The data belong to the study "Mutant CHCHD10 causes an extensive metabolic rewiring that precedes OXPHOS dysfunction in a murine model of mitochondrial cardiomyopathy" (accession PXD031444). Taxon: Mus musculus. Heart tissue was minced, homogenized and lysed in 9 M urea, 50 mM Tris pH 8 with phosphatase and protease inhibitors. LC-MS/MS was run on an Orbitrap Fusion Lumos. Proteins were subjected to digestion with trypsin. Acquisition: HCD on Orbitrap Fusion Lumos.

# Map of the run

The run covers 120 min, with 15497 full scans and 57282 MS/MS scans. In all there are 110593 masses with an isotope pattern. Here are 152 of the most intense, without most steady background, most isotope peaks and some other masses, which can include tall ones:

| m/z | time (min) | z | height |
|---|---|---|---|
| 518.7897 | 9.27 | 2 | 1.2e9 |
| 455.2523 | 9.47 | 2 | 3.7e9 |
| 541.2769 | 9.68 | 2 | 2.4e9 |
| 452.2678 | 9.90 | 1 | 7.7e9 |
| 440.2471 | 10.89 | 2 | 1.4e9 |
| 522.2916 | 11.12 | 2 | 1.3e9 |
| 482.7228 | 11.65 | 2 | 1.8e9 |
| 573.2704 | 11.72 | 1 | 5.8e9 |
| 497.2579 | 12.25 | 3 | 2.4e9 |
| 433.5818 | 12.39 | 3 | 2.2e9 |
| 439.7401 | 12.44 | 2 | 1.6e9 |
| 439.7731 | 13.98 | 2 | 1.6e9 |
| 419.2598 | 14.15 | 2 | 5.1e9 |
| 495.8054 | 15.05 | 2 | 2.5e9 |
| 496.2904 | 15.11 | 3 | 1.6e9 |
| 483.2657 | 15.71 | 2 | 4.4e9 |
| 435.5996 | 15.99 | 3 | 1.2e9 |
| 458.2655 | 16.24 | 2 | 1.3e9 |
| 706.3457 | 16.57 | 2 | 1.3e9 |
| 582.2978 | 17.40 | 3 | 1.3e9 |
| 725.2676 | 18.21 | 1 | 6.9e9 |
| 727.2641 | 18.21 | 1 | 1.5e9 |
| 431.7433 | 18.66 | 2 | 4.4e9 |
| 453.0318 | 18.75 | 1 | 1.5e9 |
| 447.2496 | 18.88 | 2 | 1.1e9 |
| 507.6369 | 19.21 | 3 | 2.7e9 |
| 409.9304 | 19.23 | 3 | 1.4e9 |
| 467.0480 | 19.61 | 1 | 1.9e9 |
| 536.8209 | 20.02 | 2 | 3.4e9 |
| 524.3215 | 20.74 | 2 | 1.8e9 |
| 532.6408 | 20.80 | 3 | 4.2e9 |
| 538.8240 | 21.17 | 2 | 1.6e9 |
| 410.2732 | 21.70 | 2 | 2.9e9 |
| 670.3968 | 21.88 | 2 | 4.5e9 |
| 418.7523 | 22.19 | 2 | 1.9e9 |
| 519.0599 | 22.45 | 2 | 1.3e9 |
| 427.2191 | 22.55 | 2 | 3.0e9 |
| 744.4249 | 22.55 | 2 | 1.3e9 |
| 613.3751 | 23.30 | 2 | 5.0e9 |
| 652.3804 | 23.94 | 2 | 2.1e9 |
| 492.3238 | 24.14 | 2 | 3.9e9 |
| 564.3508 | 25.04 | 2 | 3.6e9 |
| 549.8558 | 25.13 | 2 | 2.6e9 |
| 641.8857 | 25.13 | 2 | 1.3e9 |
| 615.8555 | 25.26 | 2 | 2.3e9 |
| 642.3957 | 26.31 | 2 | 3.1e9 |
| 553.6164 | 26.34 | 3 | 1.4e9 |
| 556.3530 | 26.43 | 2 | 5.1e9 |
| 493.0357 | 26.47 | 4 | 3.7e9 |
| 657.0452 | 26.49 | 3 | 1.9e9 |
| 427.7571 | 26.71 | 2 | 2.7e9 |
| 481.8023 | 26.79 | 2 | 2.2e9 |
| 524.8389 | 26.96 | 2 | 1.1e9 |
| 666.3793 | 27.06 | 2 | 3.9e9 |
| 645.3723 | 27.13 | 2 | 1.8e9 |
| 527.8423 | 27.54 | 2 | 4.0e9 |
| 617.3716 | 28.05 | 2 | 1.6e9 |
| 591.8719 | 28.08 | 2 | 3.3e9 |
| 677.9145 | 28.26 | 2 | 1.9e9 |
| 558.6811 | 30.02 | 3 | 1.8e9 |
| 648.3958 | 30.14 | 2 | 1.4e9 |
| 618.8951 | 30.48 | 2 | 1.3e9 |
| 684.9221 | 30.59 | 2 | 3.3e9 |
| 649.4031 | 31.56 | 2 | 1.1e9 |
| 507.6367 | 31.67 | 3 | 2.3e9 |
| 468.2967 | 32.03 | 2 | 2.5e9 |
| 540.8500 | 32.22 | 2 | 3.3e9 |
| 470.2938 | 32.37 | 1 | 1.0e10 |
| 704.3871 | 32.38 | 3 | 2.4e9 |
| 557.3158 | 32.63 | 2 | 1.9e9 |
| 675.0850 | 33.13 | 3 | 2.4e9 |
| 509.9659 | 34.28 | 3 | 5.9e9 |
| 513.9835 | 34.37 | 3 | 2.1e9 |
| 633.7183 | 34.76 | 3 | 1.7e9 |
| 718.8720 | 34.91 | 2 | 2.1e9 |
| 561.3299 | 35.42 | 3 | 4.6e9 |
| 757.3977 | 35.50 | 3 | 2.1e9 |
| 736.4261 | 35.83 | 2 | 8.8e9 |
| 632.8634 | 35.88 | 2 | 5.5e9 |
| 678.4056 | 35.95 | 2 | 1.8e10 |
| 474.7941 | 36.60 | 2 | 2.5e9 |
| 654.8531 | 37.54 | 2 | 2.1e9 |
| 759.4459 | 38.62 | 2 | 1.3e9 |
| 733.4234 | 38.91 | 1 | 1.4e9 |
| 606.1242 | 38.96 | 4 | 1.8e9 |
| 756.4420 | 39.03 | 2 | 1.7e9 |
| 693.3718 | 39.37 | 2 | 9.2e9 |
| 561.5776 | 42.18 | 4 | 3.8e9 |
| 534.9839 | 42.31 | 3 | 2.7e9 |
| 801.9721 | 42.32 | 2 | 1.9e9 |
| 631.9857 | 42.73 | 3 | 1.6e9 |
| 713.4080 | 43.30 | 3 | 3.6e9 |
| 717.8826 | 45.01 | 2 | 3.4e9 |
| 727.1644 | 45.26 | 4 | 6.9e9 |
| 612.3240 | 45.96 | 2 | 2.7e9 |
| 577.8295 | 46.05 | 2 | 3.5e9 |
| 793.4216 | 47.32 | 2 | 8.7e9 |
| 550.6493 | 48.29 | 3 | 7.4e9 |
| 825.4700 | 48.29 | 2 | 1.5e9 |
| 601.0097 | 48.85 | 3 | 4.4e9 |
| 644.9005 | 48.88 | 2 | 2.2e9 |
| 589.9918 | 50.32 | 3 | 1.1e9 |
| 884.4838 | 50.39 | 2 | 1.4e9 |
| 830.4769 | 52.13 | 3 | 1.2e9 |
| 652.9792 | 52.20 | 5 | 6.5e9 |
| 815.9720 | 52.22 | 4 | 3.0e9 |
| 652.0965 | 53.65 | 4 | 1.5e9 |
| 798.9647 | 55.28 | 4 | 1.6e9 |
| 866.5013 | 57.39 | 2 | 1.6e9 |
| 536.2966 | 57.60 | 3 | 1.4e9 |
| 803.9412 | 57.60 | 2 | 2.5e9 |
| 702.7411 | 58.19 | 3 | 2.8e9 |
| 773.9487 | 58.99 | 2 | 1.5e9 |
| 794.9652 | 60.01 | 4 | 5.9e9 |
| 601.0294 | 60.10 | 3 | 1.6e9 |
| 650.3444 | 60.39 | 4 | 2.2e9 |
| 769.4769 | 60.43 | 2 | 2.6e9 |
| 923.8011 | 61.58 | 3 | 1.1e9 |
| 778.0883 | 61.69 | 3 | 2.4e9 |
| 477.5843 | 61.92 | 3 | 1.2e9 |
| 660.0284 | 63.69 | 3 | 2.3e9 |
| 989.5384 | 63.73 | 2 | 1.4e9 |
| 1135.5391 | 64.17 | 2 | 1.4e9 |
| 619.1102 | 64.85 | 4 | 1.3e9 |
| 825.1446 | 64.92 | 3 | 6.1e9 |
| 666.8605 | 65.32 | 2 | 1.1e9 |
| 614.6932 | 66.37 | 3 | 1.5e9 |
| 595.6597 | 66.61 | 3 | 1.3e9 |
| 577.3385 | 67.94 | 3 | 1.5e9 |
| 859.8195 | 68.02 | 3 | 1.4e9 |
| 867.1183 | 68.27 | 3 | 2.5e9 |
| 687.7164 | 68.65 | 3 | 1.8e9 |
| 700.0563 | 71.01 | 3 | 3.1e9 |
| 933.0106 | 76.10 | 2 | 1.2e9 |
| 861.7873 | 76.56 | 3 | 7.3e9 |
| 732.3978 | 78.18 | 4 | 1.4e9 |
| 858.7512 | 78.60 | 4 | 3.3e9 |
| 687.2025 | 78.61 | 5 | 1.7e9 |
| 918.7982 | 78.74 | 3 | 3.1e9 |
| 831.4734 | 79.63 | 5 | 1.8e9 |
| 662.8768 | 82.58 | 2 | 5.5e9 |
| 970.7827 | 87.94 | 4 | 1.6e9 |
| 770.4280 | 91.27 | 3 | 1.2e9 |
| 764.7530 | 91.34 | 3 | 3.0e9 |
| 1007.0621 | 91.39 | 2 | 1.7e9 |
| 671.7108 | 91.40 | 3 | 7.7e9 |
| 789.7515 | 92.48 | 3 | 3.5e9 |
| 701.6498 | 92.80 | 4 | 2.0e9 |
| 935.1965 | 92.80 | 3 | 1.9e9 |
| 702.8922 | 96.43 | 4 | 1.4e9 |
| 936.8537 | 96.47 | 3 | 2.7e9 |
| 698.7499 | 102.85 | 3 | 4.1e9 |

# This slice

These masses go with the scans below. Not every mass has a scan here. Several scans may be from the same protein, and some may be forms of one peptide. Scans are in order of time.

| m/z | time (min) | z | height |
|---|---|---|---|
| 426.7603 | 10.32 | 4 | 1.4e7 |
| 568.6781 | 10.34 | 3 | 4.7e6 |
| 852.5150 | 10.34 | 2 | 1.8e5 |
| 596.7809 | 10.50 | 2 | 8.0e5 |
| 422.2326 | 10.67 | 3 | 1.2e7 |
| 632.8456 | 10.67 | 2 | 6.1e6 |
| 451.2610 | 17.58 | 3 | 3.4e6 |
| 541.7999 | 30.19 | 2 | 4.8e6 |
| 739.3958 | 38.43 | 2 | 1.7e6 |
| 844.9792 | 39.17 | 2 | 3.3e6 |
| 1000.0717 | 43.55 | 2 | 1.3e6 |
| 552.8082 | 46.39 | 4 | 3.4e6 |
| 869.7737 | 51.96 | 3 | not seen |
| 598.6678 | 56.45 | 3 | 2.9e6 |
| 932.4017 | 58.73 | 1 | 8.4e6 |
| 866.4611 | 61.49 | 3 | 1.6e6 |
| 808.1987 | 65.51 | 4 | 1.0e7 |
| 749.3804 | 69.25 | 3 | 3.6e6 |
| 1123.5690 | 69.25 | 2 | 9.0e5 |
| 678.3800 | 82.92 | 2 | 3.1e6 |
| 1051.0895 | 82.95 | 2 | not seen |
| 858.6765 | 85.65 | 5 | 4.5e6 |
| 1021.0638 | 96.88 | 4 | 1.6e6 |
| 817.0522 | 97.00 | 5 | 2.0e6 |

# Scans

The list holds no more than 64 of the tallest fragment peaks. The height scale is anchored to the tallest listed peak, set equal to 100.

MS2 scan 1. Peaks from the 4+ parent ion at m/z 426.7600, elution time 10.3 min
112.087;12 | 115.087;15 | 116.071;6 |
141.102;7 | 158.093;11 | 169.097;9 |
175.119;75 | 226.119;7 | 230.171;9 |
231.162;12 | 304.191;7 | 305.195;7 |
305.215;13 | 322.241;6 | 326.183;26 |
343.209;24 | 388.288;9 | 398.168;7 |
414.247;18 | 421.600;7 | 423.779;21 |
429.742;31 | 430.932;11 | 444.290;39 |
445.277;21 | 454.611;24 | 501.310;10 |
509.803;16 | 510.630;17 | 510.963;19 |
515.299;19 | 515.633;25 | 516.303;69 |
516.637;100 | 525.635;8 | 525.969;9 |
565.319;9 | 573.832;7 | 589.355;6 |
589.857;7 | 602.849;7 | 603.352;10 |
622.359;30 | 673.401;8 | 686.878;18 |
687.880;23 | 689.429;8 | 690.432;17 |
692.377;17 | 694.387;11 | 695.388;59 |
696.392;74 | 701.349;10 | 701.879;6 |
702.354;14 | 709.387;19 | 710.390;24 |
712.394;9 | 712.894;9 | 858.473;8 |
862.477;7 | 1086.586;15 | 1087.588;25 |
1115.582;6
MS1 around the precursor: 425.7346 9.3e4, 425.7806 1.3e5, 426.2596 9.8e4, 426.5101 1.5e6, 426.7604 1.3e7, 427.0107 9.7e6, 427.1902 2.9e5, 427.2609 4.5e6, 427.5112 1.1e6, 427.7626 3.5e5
Proposed peptides:
1) [TMTpro]-RPQGDK[TMTpro]APAR, confident, 99%
What each peak is:
175.119,y1
343.209,y3
414.247,y4
423.779,y5^2
509.803,y7^2
573.832,y8^2
622.359,y9^2
231.162,b1^2
858.473,b5
429.742,b5^2
430.932,b6^3
454.611,b7^3
158.093,y1-NH3
326.183,y3-NH3
565.319,y8-NH3^2
398.168,int. PQGD
112.087,immonium R-NH3
305.215,tag ion

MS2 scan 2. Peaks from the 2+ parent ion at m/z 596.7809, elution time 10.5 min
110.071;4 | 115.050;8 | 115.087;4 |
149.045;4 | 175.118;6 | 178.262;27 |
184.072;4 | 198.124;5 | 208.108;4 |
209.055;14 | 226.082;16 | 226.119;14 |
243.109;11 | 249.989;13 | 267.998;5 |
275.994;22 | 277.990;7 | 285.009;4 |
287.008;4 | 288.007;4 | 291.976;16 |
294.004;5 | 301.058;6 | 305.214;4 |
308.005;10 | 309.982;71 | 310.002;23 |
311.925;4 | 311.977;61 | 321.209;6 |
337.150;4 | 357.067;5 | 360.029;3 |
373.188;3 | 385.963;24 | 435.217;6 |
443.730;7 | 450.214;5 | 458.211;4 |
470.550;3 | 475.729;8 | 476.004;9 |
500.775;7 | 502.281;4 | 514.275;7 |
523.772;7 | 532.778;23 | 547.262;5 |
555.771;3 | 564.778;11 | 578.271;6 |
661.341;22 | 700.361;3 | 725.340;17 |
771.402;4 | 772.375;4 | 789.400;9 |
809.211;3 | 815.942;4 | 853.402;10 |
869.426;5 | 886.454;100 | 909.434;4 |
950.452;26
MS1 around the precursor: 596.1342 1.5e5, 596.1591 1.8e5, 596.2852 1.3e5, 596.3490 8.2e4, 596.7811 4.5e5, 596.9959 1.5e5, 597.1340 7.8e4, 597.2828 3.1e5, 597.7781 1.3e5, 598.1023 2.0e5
Proposed peptides: no reliable match

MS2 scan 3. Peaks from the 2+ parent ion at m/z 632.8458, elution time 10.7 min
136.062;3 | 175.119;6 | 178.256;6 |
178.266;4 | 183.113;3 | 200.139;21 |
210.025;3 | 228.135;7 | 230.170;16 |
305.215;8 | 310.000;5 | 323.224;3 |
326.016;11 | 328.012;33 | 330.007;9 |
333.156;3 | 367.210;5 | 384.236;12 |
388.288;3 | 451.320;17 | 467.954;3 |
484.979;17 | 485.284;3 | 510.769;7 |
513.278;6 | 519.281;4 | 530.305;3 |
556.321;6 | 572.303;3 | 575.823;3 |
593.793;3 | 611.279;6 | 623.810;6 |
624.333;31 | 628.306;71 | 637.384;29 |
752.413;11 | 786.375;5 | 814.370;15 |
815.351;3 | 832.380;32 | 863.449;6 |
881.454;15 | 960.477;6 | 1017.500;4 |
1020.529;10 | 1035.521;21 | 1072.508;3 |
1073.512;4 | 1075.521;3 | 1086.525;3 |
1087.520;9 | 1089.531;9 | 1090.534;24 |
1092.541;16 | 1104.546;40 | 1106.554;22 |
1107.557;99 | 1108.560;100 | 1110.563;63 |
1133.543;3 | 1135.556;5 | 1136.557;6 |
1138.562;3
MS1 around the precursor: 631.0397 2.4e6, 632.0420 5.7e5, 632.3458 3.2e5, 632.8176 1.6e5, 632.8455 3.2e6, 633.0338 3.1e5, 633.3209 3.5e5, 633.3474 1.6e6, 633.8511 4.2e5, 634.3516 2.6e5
Proposed peptides:
1) NLREDGEK[TMTpro], confident, 99%
What each peak is:
451.320,y1
637.384,y3
752.413,y4
881.454,y5
519.281,y6^2
575.823,y7^2
228.135,b2
384.236,b3
513.278,b4
628.306,b5
814.370,b7
863.449,y5-H2O
1020.529,y6-NH3
510.769,y6-NH3^2
367.210,b3-NH3
611.279,b5-NH3
200.139,a2
485.284,a4
786.375,a7
624.333,parent-NH3^2
305.215,tag ion

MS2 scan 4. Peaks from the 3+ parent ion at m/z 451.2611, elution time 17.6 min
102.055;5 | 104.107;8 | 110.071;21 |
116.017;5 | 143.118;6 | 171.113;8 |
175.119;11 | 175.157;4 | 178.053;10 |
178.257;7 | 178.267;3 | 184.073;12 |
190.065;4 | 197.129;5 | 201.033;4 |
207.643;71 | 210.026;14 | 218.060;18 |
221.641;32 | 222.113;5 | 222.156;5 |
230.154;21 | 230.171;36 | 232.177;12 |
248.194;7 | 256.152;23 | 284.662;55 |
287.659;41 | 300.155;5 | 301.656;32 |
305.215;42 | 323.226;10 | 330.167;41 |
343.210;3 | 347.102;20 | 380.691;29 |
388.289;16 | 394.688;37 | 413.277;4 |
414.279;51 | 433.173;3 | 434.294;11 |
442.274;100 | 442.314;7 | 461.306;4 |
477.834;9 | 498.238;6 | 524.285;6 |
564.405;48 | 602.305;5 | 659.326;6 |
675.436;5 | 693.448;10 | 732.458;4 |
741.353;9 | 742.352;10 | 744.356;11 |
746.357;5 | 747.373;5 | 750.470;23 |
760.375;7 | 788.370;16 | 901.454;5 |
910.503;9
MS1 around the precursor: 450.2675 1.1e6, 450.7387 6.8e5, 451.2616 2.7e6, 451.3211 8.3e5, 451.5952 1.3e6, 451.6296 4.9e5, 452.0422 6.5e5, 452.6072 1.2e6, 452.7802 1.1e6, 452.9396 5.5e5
Proposed peptides: no reliable match

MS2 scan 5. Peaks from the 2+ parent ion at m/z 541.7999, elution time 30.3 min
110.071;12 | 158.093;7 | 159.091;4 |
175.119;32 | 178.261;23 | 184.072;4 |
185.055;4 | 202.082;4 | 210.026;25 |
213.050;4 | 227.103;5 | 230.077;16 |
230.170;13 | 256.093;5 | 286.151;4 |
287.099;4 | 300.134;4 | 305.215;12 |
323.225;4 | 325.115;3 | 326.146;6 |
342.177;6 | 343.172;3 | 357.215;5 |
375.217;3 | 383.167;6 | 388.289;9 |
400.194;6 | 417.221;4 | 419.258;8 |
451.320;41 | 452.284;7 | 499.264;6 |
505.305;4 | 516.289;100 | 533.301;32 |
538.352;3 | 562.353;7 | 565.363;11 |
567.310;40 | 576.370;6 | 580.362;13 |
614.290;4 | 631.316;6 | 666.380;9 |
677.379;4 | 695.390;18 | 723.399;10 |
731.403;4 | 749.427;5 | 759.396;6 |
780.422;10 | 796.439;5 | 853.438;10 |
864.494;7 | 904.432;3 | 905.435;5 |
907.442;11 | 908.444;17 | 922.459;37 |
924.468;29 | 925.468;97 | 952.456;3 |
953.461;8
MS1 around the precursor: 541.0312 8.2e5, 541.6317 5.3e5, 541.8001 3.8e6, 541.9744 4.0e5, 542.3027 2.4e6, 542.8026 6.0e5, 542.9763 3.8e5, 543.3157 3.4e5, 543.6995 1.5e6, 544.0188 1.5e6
Proposed peptides:
1) [TMTpro]-FDVGGQR, confident, 99%
What each peak is:
175.119,y1
417.221,y4
516.289,y5
631.316,y6
452.284,b1
567.310,b2
666.380,b3
723.399,b4
780.422,b5
158.093,y1-NH3
286.151,y2-NH3
343.172,y3-NH3
400.194,y4-NH3
499.264,y5-NH3
614.290,y6-NH3
342.177,int. VGGQ
305.215,tag ion

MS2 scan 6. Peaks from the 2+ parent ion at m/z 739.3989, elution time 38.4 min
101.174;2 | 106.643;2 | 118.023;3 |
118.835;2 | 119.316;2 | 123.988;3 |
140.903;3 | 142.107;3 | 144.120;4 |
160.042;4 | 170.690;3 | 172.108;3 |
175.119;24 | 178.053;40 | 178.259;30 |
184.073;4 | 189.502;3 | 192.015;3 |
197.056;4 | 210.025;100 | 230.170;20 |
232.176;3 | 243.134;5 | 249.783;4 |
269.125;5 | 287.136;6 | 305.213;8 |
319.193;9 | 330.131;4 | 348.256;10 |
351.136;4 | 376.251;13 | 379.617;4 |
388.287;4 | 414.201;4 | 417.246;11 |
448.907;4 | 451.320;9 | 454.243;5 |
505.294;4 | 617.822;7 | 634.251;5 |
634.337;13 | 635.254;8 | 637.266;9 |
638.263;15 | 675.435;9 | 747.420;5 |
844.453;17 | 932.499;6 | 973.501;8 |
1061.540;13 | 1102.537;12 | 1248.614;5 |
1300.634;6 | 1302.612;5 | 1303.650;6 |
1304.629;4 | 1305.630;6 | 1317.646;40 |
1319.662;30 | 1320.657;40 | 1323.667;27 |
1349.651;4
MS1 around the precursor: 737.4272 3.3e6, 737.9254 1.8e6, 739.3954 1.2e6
Proposed peptides:
1) [TMTpro]-AEEINAEIER, confident, 99%
What each peak is:
175.119,y1
417.246,y3
844.453,y7
973.501,y8
1102.537,y9
376.251,b1
505.294,b2
634.337,b3
747.420,b4
932.499,b6
1061.540,b7
287.136,y2-NH3
348.256,a1
305.213,tag ion

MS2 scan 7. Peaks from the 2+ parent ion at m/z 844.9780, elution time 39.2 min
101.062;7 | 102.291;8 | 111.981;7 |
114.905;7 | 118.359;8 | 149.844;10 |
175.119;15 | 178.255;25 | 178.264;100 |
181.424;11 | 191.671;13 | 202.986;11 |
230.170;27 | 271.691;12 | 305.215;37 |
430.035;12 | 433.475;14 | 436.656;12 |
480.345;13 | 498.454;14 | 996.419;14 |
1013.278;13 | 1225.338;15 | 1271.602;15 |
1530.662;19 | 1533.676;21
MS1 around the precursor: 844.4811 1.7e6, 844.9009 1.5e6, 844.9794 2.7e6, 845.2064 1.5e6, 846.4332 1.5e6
Proposed peptides: none found

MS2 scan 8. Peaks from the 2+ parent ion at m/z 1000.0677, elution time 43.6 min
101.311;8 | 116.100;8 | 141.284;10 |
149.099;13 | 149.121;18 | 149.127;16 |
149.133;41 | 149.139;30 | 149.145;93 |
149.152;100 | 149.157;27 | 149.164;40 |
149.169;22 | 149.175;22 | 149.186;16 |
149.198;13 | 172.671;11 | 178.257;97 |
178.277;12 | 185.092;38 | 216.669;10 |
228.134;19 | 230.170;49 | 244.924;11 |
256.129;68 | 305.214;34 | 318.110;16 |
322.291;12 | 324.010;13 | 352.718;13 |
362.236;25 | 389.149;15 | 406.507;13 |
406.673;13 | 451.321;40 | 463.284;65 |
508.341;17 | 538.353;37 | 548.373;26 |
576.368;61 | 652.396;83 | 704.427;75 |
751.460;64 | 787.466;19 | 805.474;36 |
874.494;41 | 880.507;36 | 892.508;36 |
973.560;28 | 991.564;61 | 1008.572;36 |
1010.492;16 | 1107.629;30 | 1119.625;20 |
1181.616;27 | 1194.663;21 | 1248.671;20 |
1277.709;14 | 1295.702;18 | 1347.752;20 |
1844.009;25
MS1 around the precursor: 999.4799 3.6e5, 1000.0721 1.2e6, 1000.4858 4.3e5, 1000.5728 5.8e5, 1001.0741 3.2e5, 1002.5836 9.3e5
Proposed peptides: unassigned

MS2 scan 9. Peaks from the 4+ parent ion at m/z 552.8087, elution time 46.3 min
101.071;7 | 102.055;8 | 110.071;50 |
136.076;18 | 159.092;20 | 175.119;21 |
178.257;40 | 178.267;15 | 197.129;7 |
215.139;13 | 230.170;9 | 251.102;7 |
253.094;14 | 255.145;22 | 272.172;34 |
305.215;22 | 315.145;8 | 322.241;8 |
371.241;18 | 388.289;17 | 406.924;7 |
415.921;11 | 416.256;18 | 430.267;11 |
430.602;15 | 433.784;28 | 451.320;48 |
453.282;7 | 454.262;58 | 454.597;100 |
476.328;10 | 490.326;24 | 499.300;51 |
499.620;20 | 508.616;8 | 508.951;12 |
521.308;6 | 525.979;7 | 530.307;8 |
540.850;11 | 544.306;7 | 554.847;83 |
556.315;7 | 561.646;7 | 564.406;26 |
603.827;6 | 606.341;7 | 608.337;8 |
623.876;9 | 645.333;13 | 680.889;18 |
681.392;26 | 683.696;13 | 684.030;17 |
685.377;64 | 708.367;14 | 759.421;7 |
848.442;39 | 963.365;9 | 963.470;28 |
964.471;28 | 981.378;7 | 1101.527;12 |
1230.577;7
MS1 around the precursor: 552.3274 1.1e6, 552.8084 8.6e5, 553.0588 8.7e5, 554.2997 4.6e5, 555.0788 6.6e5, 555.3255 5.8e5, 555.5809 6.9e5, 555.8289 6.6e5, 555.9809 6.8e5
Proposed peptides:
1) [TMTpro]-EK[TMTpro]IEHDYWQVPR, confident, 99%
What each peak is:
175.119,y1
272.172,y2
371.241,y3
499.300,y4
685.377,y5
848.442,y6
963.470,y7
433.784,b2^2
490.326,b3^2
554.847,b4^2
415.921,b5^3
680.889,b6^2
454.262,b6^3
508.616,b7^3
255.145,y2-NH3
197.129,int. VP
253.094,int. HD
315.145,int. WQ
101.071,immonium Q
102.055,immonium E
110.071,immonium H
136.076,immonium Y
159.092,immonium W
305.215,tag ion
508.951,b7^3 iso1
681.392,b6^2 iso1
964.471,y7 iso1

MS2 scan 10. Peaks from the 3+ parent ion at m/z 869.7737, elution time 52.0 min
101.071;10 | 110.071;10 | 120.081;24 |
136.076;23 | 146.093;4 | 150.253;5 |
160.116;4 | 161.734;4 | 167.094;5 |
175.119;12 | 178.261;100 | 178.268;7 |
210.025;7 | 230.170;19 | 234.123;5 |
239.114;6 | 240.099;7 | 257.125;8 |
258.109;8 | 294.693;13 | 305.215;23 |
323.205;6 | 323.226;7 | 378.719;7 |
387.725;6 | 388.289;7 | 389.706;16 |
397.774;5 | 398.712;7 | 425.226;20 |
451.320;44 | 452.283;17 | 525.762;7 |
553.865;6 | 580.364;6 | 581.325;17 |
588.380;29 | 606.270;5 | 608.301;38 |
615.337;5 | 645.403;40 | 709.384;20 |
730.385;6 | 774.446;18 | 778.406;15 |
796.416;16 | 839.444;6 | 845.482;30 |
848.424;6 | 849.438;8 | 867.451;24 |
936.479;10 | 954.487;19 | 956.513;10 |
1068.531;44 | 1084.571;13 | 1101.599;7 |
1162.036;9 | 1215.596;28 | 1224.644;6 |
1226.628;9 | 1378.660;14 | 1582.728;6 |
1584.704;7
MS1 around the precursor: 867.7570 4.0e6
Proposed peptides:
1) [TMTpro]-FEQSASNFYQQQAEGHK[TMTpro], confident, 99%
What each peak is:
451.320,y1
588.380,y2
294.693,y2^2
645.403,y3
323.205,y3^2
774.446,y4
387.725,y4^2
845.482,y5
1101.599,y7
615.337,y8^2
452.283,b1
581.325,b2
709.384,b3
796.416,b4
867.451,b5
954.487,b6
1068.531,b7
1215.596,b8
1378.660,b9
378.719,y4-H2O^2
956.513,y6-NH3
1084.571,y7-NH3
778.406,b4-H2O
849.438,b5-H2O
936.479,b6-H2O
240.099,int. EQ-H2O
257.125,int. QQ
258.109,int. EQ
101.071,immonium Q
110.071,immonium H
120.081,immonium F
136.076,immonium Y
305.215,tag ion

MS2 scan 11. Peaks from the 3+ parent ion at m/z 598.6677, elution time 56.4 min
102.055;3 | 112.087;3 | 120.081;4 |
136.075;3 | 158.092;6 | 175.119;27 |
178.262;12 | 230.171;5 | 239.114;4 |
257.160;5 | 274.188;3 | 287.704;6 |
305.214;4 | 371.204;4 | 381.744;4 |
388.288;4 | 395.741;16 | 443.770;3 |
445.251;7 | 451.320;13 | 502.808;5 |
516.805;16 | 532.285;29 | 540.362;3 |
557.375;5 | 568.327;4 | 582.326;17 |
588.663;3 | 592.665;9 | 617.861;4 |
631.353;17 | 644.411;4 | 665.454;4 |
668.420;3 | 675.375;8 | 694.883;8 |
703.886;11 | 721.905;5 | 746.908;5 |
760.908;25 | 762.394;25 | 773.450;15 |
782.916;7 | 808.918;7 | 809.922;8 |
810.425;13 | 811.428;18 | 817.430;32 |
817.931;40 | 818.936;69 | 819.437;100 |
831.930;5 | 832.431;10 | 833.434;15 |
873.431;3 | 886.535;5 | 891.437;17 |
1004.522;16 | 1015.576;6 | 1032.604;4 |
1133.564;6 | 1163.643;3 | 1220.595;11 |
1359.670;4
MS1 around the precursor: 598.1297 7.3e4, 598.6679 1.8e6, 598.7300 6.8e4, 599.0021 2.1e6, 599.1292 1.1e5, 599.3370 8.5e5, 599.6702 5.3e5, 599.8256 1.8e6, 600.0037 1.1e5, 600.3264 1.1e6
Proposed peptides:
1) [TMTpro]-LRSELEMVSGNVR, confident, 99%
What each peak is:
175.119,y1
274.188,y2
445.251,y4
532.285,y5
631.353,y6
762.394,y7
891.437,y8
1004.522,y9
1133.564,y10
1220.595,y11
287.704,b2^2
395.741,b4^2
1032.604,b6
516.805,b6^2
1163.643,b7
582.326,b7^2
675.375,b9^2
703.886,b10^2
760.908,b11^2
158.092,y1-NH3
257.160,y2-NH3
371.204,y3-NH3
873.431,y8-H2O
1359.670,y12-NH3
557.375,b2-NH3
644.411,b3-NH3
773.450,b4-NH3
886.535,b5-NH3
443.770,b5-NH3^2
1015.576,b6-NH3
694.883,b10-H2O^2
592.665,parent-H2O^3
102.055,immonium E
112.087,immonium R-NH3
305.214,tag ion

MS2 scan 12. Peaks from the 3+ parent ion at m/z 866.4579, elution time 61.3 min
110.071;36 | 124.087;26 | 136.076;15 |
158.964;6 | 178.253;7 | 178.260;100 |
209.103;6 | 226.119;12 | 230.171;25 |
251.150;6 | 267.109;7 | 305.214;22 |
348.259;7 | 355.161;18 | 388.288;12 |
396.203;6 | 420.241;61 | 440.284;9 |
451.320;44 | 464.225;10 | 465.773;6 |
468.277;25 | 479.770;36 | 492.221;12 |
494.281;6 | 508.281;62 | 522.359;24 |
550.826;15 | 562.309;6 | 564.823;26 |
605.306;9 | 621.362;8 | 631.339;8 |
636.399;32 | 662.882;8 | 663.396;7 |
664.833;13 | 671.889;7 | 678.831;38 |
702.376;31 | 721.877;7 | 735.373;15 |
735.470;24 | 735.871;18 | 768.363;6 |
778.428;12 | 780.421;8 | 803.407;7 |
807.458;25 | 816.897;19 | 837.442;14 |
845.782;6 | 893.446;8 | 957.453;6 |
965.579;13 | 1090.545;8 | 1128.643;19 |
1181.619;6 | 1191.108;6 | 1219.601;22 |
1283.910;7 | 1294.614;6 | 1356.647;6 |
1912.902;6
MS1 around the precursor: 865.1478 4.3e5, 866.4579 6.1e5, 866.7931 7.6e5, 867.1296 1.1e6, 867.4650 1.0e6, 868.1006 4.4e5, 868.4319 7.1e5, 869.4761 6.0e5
Proposed peptides:
1) [TMTpro]-DPNAYPQEHLYVMVNAK[TMTpro], fairly confident, 90%
What each peak is:
451.320,y1
522.359,y2
636.399,y3
735.470,y4
965.579,y6
1128.643,y7
564.823,y7^2
621.362,y8^2
420.241,b1
631.339,b3
702.376,b4
1090.545,b7
1219.601,b8
1356.647,b9
678.831,b9^2
735.373,b10^2
816.897,b11^2
226.119,int. PQ
251.150,int. HL
267.109,int. EH
355.161,int. PQE
492.221,int. PQEH
605.306,int. PQEHL
110.071,immonium H
136.076,immonium Y
305.214,tag ion
735.871,b10^2 iso1

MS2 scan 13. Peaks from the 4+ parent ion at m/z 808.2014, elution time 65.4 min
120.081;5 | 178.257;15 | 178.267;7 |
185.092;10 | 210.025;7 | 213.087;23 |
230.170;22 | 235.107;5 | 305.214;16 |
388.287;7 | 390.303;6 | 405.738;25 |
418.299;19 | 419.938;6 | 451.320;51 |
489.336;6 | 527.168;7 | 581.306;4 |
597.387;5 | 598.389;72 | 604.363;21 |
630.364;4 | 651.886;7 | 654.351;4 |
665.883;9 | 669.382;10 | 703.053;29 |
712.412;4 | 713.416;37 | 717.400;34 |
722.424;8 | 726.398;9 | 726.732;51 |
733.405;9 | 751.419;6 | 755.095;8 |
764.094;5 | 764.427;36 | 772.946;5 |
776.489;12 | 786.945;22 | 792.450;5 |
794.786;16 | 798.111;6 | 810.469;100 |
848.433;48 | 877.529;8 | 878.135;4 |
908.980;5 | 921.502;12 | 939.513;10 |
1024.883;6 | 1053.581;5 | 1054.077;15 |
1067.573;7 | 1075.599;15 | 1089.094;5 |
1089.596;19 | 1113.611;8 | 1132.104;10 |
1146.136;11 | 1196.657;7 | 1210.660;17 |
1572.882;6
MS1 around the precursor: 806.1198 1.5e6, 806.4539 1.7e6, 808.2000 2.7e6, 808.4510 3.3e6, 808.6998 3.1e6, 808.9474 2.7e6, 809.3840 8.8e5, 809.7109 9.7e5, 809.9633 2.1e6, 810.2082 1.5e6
Proposed peptides:
1) [TMTpro]-IADEN[Deamidated]GK[TMTpro]PRPAFSNALEPDFK[TMTpro], confident, 98%
What each peak is:
451.320,y1
598.389,y2
713.416,y3
810.469,y4
405.738,y4^2
939.513,y5
794.786,y16^3
418.299,b1
489.336,b2
604.363,b3
733.405,b4
848.433,b5
669.382,b7^2
1054.077,b14^2
703.053,b14^3
1089.596,b15^2
726.732,b15^3
1146.136,b16^2
764.427,b16^3
1210.660,b17^2
878.135,b19^3
921.502,y5-H2O
654.351,y9-NH3^2
390.303,a1
185.092,int. PD-CO
213.087,int. PD
235.107,int. FS
120.081,immonium F
305.214,tag ion

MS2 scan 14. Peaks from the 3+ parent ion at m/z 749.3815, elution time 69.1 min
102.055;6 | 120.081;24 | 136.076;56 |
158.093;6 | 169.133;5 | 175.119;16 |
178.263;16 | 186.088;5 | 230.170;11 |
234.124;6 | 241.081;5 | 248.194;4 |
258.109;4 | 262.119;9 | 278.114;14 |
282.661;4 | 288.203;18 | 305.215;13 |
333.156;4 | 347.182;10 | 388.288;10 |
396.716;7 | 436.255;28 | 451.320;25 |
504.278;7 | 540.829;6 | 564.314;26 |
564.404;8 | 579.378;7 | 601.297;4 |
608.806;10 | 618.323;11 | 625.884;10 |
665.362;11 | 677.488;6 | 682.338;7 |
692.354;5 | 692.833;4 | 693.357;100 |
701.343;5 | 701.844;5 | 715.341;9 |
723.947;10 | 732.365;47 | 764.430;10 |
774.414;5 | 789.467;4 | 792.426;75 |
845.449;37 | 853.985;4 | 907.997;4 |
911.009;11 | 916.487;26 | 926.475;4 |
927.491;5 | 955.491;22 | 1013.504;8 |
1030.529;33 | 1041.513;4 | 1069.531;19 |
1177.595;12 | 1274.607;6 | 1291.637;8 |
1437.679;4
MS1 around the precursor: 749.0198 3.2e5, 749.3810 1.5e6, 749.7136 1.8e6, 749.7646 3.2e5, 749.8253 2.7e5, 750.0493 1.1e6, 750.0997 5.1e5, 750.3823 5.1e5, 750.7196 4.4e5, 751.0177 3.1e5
Proposed peptides:
1) [TMTpro]-MQEVYNFNAINNSEIR, confident, 99%
What each peak is:
175.119,y1
288.203,y2
504.278,y4
618.323,y5
732.365,y6
845.449,y7
916.487,y8
1030.529,y9
1177.595,y10
1291.637,y11
436.255,b1
564.314,b2
693.357,b3
792.426,b4
955.491,b5
1069.531,b6
158.093,y1-NH3
601.297,y5-NH3
715.341,y6-NH3
1013.504,y9-NH3
1274.607,y11-NH3
1437.679,y12-NH3
774.414,b4-H2O
665.362,a3
764.430,a4
927.491,a5
186.088,int. NA
234.124,int. NF-CO
258.109,int. QE
262.119,int. NF
278.114,int. YN
333.156,int. FNA
102.055,immonium E
120.081,immonium F
136.076,immonium Y
305.215,tag ion

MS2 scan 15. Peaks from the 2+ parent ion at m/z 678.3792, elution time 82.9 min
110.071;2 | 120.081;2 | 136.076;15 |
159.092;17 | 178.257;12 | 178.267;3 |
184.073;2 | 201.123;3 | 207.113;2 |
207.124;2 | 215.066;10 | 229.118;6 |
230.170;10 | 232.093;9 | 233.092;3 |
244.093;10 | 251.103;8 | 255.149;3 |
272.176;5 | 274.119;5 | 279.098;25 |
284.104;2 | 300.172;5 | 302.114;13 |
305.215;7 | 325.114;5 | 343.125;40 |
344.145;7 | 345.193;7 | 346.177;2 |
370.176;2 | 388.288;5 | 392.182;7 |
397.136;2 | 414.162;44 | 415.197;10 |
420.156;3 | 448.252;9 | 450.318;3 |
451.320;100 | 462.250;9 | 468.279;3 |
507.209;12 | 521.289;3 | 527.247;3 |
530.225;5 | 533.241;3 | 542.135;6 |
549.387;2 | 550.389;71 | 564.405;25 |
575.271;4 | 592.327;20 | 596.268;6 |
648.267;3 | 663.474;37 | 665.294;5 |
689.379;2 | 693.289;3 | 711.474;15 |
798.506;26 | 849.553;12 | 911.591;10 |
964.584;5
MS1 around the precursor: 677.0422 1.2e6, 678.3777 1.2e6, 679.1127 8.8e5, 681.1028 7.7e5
Proposed peptides:
1) YDLDWLVK[TMTpro], confident, 99%
What each peak is:
451.320,y1
550.389,y2
663.474,y3
849.553,y4
964.584,y5
279.098,b2
392.182,b3
507.209,b4
693.289,b5
251.103,a2
665.294,a5
201.123,int. DL-CO
229.118,int. DL
272.176,int. WL-CO
274.119,int. DW-CO
300.172,int. WL
302.114,int. DW
344.145,int. DLD
415.197,int. LDW
530.225,int. DLDW
136.076,immonium Y
159.092,immonium W
305.215,tag ion

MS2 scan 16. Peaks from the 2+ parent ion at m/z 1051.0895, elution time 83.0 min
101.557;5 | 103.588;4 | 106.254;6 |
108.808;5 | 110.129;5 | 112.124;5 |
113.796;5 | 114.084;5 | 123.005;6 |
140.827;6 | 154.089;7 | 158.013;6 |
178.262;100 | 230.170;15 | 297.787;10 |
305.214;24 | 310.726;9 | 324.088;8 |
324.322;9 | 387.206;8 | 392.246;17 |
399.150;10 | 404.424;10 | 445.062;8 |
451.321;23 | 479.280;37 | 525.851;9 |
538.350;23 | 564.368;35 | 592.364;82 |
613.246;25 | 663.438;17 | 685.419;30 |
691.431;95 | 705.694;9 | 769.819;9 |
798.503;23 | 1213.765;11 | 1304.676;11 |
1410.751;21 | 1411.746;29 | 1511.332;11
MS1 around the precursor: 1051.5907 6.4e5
Proposed peptides:
1) [TMTpro]-SSLVPADDVDIFSK[TMTpro], confident, 99%
What each peak is:
451.321,y1
538.350,y2
685.419,y3
798.503,y4
1410.751,y10
392.246,b1
479.280,b2
592.364,b3
691.431,b4
564.368,a3
663.438,a4
399.150,int. PADD
613.246,int. PADDVD
305.214,tag ion
1411.746,y10 iso1

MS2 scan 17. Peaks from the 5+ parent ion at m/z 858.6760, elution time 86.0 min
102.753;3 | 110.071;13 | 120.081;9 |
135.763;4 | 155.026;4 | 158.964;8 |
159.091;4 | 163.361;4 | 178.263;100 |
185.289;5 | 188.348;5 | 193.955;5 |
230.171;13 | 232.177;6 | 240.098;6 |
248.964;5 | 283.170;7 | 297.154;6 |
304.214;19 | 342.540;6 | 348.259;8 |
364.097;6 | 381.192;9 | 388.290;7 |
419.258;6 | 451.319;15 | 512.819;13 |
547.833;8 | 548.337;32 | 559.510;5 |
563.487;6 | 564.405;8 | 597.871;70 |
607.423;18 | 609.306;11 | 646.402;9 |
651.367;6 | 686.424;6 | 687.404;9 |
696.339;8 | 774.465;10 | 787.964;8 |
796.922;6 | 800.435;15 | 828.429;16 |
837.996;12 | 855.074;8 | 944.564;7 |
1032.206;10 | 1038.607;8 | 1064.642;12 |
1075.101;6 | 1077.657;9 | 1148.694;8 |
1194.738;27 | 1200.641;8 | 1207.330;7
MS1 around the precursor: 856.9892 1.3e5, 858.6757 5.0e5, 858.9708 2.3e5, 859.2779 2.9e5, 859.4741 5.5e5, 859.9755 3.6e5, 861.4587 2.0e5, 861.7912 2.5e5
Proposed peptides:
1) [TMTpro]-K[TMTpro]SEAAVPPWVESHDEETIQQQILALSADK[TMTpro]R as its M+1 isotope, fairly confident, 85%
2) something unlisted, doubtful, 15%
What each peak is:
607.423,y2
304.214,y2^2
1064.642,y7
837.996,y12^2
800.435,y18^3
1032.206,y24^3
512.819,b4^2
548.337,b5^2
1194.738,b6
597.871,b6^2
646.402,b7^2
787.964,b9^2
1077.657,b5-H2O
855.074,parent-NH3^5
381.192,int. PPW
609.306,int. PPWVE
696.339,int. PPWVES
110.071,immonium H
159.091,immonium W

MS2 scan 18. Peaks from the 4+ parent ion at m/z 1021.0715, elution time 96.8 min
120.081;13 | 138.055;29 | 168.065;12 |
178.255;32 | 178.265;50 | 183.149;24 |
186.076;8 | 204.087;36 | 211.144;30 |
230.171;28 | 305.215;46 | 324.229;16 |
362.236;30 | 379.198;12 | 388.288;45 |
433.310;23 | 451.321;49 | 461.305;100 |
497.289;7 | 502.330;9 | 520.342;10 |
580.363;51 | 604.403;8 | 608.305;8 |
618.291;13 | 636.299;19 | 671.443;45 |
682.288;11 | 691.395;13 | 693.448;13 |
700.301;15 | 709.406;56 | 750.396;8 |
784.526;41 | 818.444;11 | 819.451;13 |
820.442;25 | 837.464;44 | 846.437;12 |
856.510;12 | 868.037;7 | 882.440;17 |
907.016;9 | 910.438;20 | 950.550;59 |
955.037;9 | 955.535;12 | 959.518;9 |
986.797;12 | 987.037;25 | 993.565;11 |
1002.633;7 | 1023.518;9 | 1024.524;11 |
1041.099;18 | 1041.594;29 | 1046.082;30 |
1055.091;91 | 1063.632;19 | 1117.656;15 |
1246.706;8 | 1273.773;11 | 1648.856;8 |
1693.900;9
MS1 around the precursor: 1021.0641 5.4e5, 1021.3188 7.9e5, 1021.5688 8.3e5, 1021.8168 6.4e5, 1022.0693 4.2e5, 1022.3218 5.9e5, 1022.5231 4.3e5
Proposed peptides:
1) [TMTpro]-GVPIIFADELDDSK[TMTpro]PPPSSSM[Oxidation]PLILQEEK[TMTpro], fairly confident, 90%
What each peak is:
451.321,y1
580.363,y2
709.406,y3
837.464,y4
950.550,y5
1063.632,y6
1273.773,y8
987.037,y15^2
362.236,b1
461.305,b2
671.443,b4
784.526,b5
1002.633,b7
1117.656,b8
1246.706,b9
1055.091,b14^2
691.395,y3-H2O
819.451,y4-H2O
820.442,y4-NH3
955.037,y15-CH4SO^2
1046.082,b14-H2O^2
433.310,a2
183.149,int. PI-CO
211.144,int. PI
324.229,int. PII
379.198,int. PPPS
502.330,int. SK[TMTpro]-H2O
520.342,int. SK[TMTpro]
750.396,int. DDSK[TMTpro]
120.081,immonium F
305.215,tag ion
955.535,y15-CH4SO^2 iso1

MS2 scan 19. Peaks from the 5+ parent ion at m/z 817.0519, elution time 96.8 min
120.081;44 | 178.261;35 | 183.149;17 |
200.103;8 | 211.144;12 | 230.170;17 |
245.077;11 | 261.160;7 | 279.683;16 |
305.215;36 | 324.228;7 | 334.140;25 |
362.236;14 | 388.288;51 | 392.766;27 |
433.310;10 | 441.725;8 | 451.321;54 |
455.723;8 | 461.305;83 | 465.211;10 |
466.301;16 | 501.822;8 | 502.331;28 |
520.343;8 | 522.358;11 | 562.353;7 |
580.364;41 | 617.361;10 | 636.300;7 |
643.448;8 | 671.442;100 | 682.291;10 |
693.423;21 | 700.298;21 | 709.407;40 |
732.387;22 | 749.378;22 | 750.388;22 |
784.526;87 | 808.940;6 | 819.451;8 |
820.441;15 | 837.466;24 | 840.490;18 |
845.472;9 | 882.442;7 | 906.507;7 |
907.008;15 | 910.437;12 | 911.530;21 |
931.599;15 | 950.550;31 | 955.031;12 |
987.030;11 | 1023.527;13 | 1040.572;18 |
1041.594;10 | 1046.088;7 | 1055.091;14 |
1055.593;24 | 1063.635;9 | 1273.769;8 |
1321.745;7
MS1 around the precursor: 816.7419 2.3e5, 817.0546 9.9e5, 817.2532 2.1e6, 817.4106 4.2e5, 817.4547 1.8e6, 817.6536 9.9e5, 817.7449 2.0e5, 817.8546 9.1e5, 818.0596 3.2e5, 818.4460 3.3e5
Same neutral mass as scan 18, at another charge and at about the same time. Recurring here: that scan's y1, y2, y3, y4, y5, y6, y8 and y15^2.
Proposed peptides:
1) [TMTpro]-GVPIIFADELDDSK[TMTpro]PPPSSSM[Oxidation]PLILQEEK[TMTpro], fairly confident, 90%
What each peak is:
451.321,y1
580.364,y2
709.407,y3
837.466,y4
950.550,y5
1063.635,y6
1273.769,y8
987.030,y15^2
362.236,b1
461.305,b2
671.442,b4
784.526,b5
931.599,b6
1055.091,b14^2
562.353,y2-H2O
819.451,y4-H2O
820.441,y4-NH3
955.031,y15-CH4SO^2
1046.088,b14-H2O^2
433.310,a2
643.448,a4
183.149,int. PI-CO
211.144,int. PI
245.077,int. DE
261.160,int. IF
324.228,int. PII
334.140,int. FAD
502.331,int. SK[TMTpro]-H2O
520.343,int. SK[TMTpro]
120.081,immonium F
305.215,tag ion
1055.593,b14^2 iso1

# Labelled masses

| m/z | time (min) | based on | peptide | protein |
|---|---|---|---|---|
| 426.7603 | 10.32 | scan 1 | [TMTpro]-RPQGDK[TMTpro]APAR | Dag1 |
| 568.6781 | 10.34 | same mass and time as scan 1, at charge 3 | [TMTpro]-RPQGDK[TMTpro]APAR | Dag1 |
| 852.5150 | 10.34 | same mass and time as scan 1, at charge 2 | [TMTpro]-RPQGDK[TMTpro]APAR | Dag1 |
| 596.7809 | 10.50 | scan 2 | no label | - |
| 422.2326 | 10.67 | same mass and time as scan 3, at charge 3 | NLREDGEK[TMTpro] | Gnai2 (or a close relative) |
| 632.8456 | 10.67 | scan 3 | NLREDGEK[TMTpro] | Gnai2 (or a close relative) |
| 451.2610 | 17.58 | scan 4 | no label | - |
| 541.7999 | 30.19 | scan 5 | [TMTpro]-FDVGGQR | Gnai2 (or a close relative) |
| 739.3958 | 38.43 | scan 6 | [TMTpro]-AEEINAEIER | Gbp9 |
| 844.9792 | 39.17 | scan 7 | no label | - |
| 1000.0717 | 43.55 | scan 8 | no label | - |
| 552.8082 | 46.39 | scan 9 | [TMTpro]-EK[TMTpro]IEHDYWQVPR | a variant or close relative of Gbp9 |
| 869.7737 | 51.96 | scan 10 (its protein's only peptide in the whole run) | [TMTpro]-FEQSASNFYQQQAEGHK[TMTpro] | Bin2 (rests on one peptide) |
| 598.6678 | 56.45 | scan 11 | [TMTpro]-LRSELEMVSGNVR | Tom1 |
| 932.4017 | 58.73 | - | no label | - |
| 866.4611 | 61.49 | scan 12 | [TMTpro]-DPNAYPQEHLYVMVNAK[TMTpro] | Clns1a |
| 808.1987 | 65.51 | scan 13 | [TMTpro]-IADEN[Deamidated]GK[TMTpro]PRPAFSNALEPDFK[TMTpro] | Dag1 |
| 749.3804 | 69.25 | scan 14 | [TMTpro]-MQEVYNFNAINNSEIR | Lta4h |
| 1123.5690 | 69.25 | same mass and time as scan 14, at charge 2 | [TMTpro]-MQEVYNFNAINNSEIR | Lta4h |
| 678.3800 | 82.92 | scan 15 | YDLDWLVK[TMTpro] | Tmlhe |
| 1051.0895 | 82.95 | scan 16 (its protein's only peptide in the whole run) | [TMTpro]-SSLVPADDVDIFSK[TMTpro] | Uncharacterized protein FLJ45252 homolog (Q6PIU9) (rests on one peptide) |
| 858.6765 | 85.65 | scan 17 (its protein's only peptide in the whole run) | [TMTpro]-K[TMTpro]SEAAVPPWVESHDEETIQQQILALSADK[TMTpro]R as its M+1 isotope | Syap1 (rests on one peptide) |
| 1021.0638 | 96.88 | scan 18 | [TMTpro]-GVPIIFADELDDSK[TMTpro]PPPSSSM[Oxidation]PLILQEEK[TMTpro] | Dag1 |
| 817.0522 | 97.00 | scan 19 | [TMTpro]-GVPIIFADELDDSK[TMTpro]PPPSSSM[Oxidation]PLILQEEK[TMTpro] | Dag1 |

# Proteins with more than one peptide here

- Scans 1, 13, 18 and 19: 3 peptides of Dystroglycan 1 (Dag1, Q62165). These scans cover residues 596-605, 679-699 and 793-821 of its 893 residues.
- Scans 3 and 5: 2 peptides of Guanine nucleotide-binding protein G(i) subunit alpha-2 (Gnai2, P08752). These scans cover residues 22-29 and 200-206 of its 355 residues. Each could also come from a close relative.
- Scans 6 and 9: 2 peptides of Guanylate-binding protein 9 (Gbp9, Q8BTS3) or of its close relatives.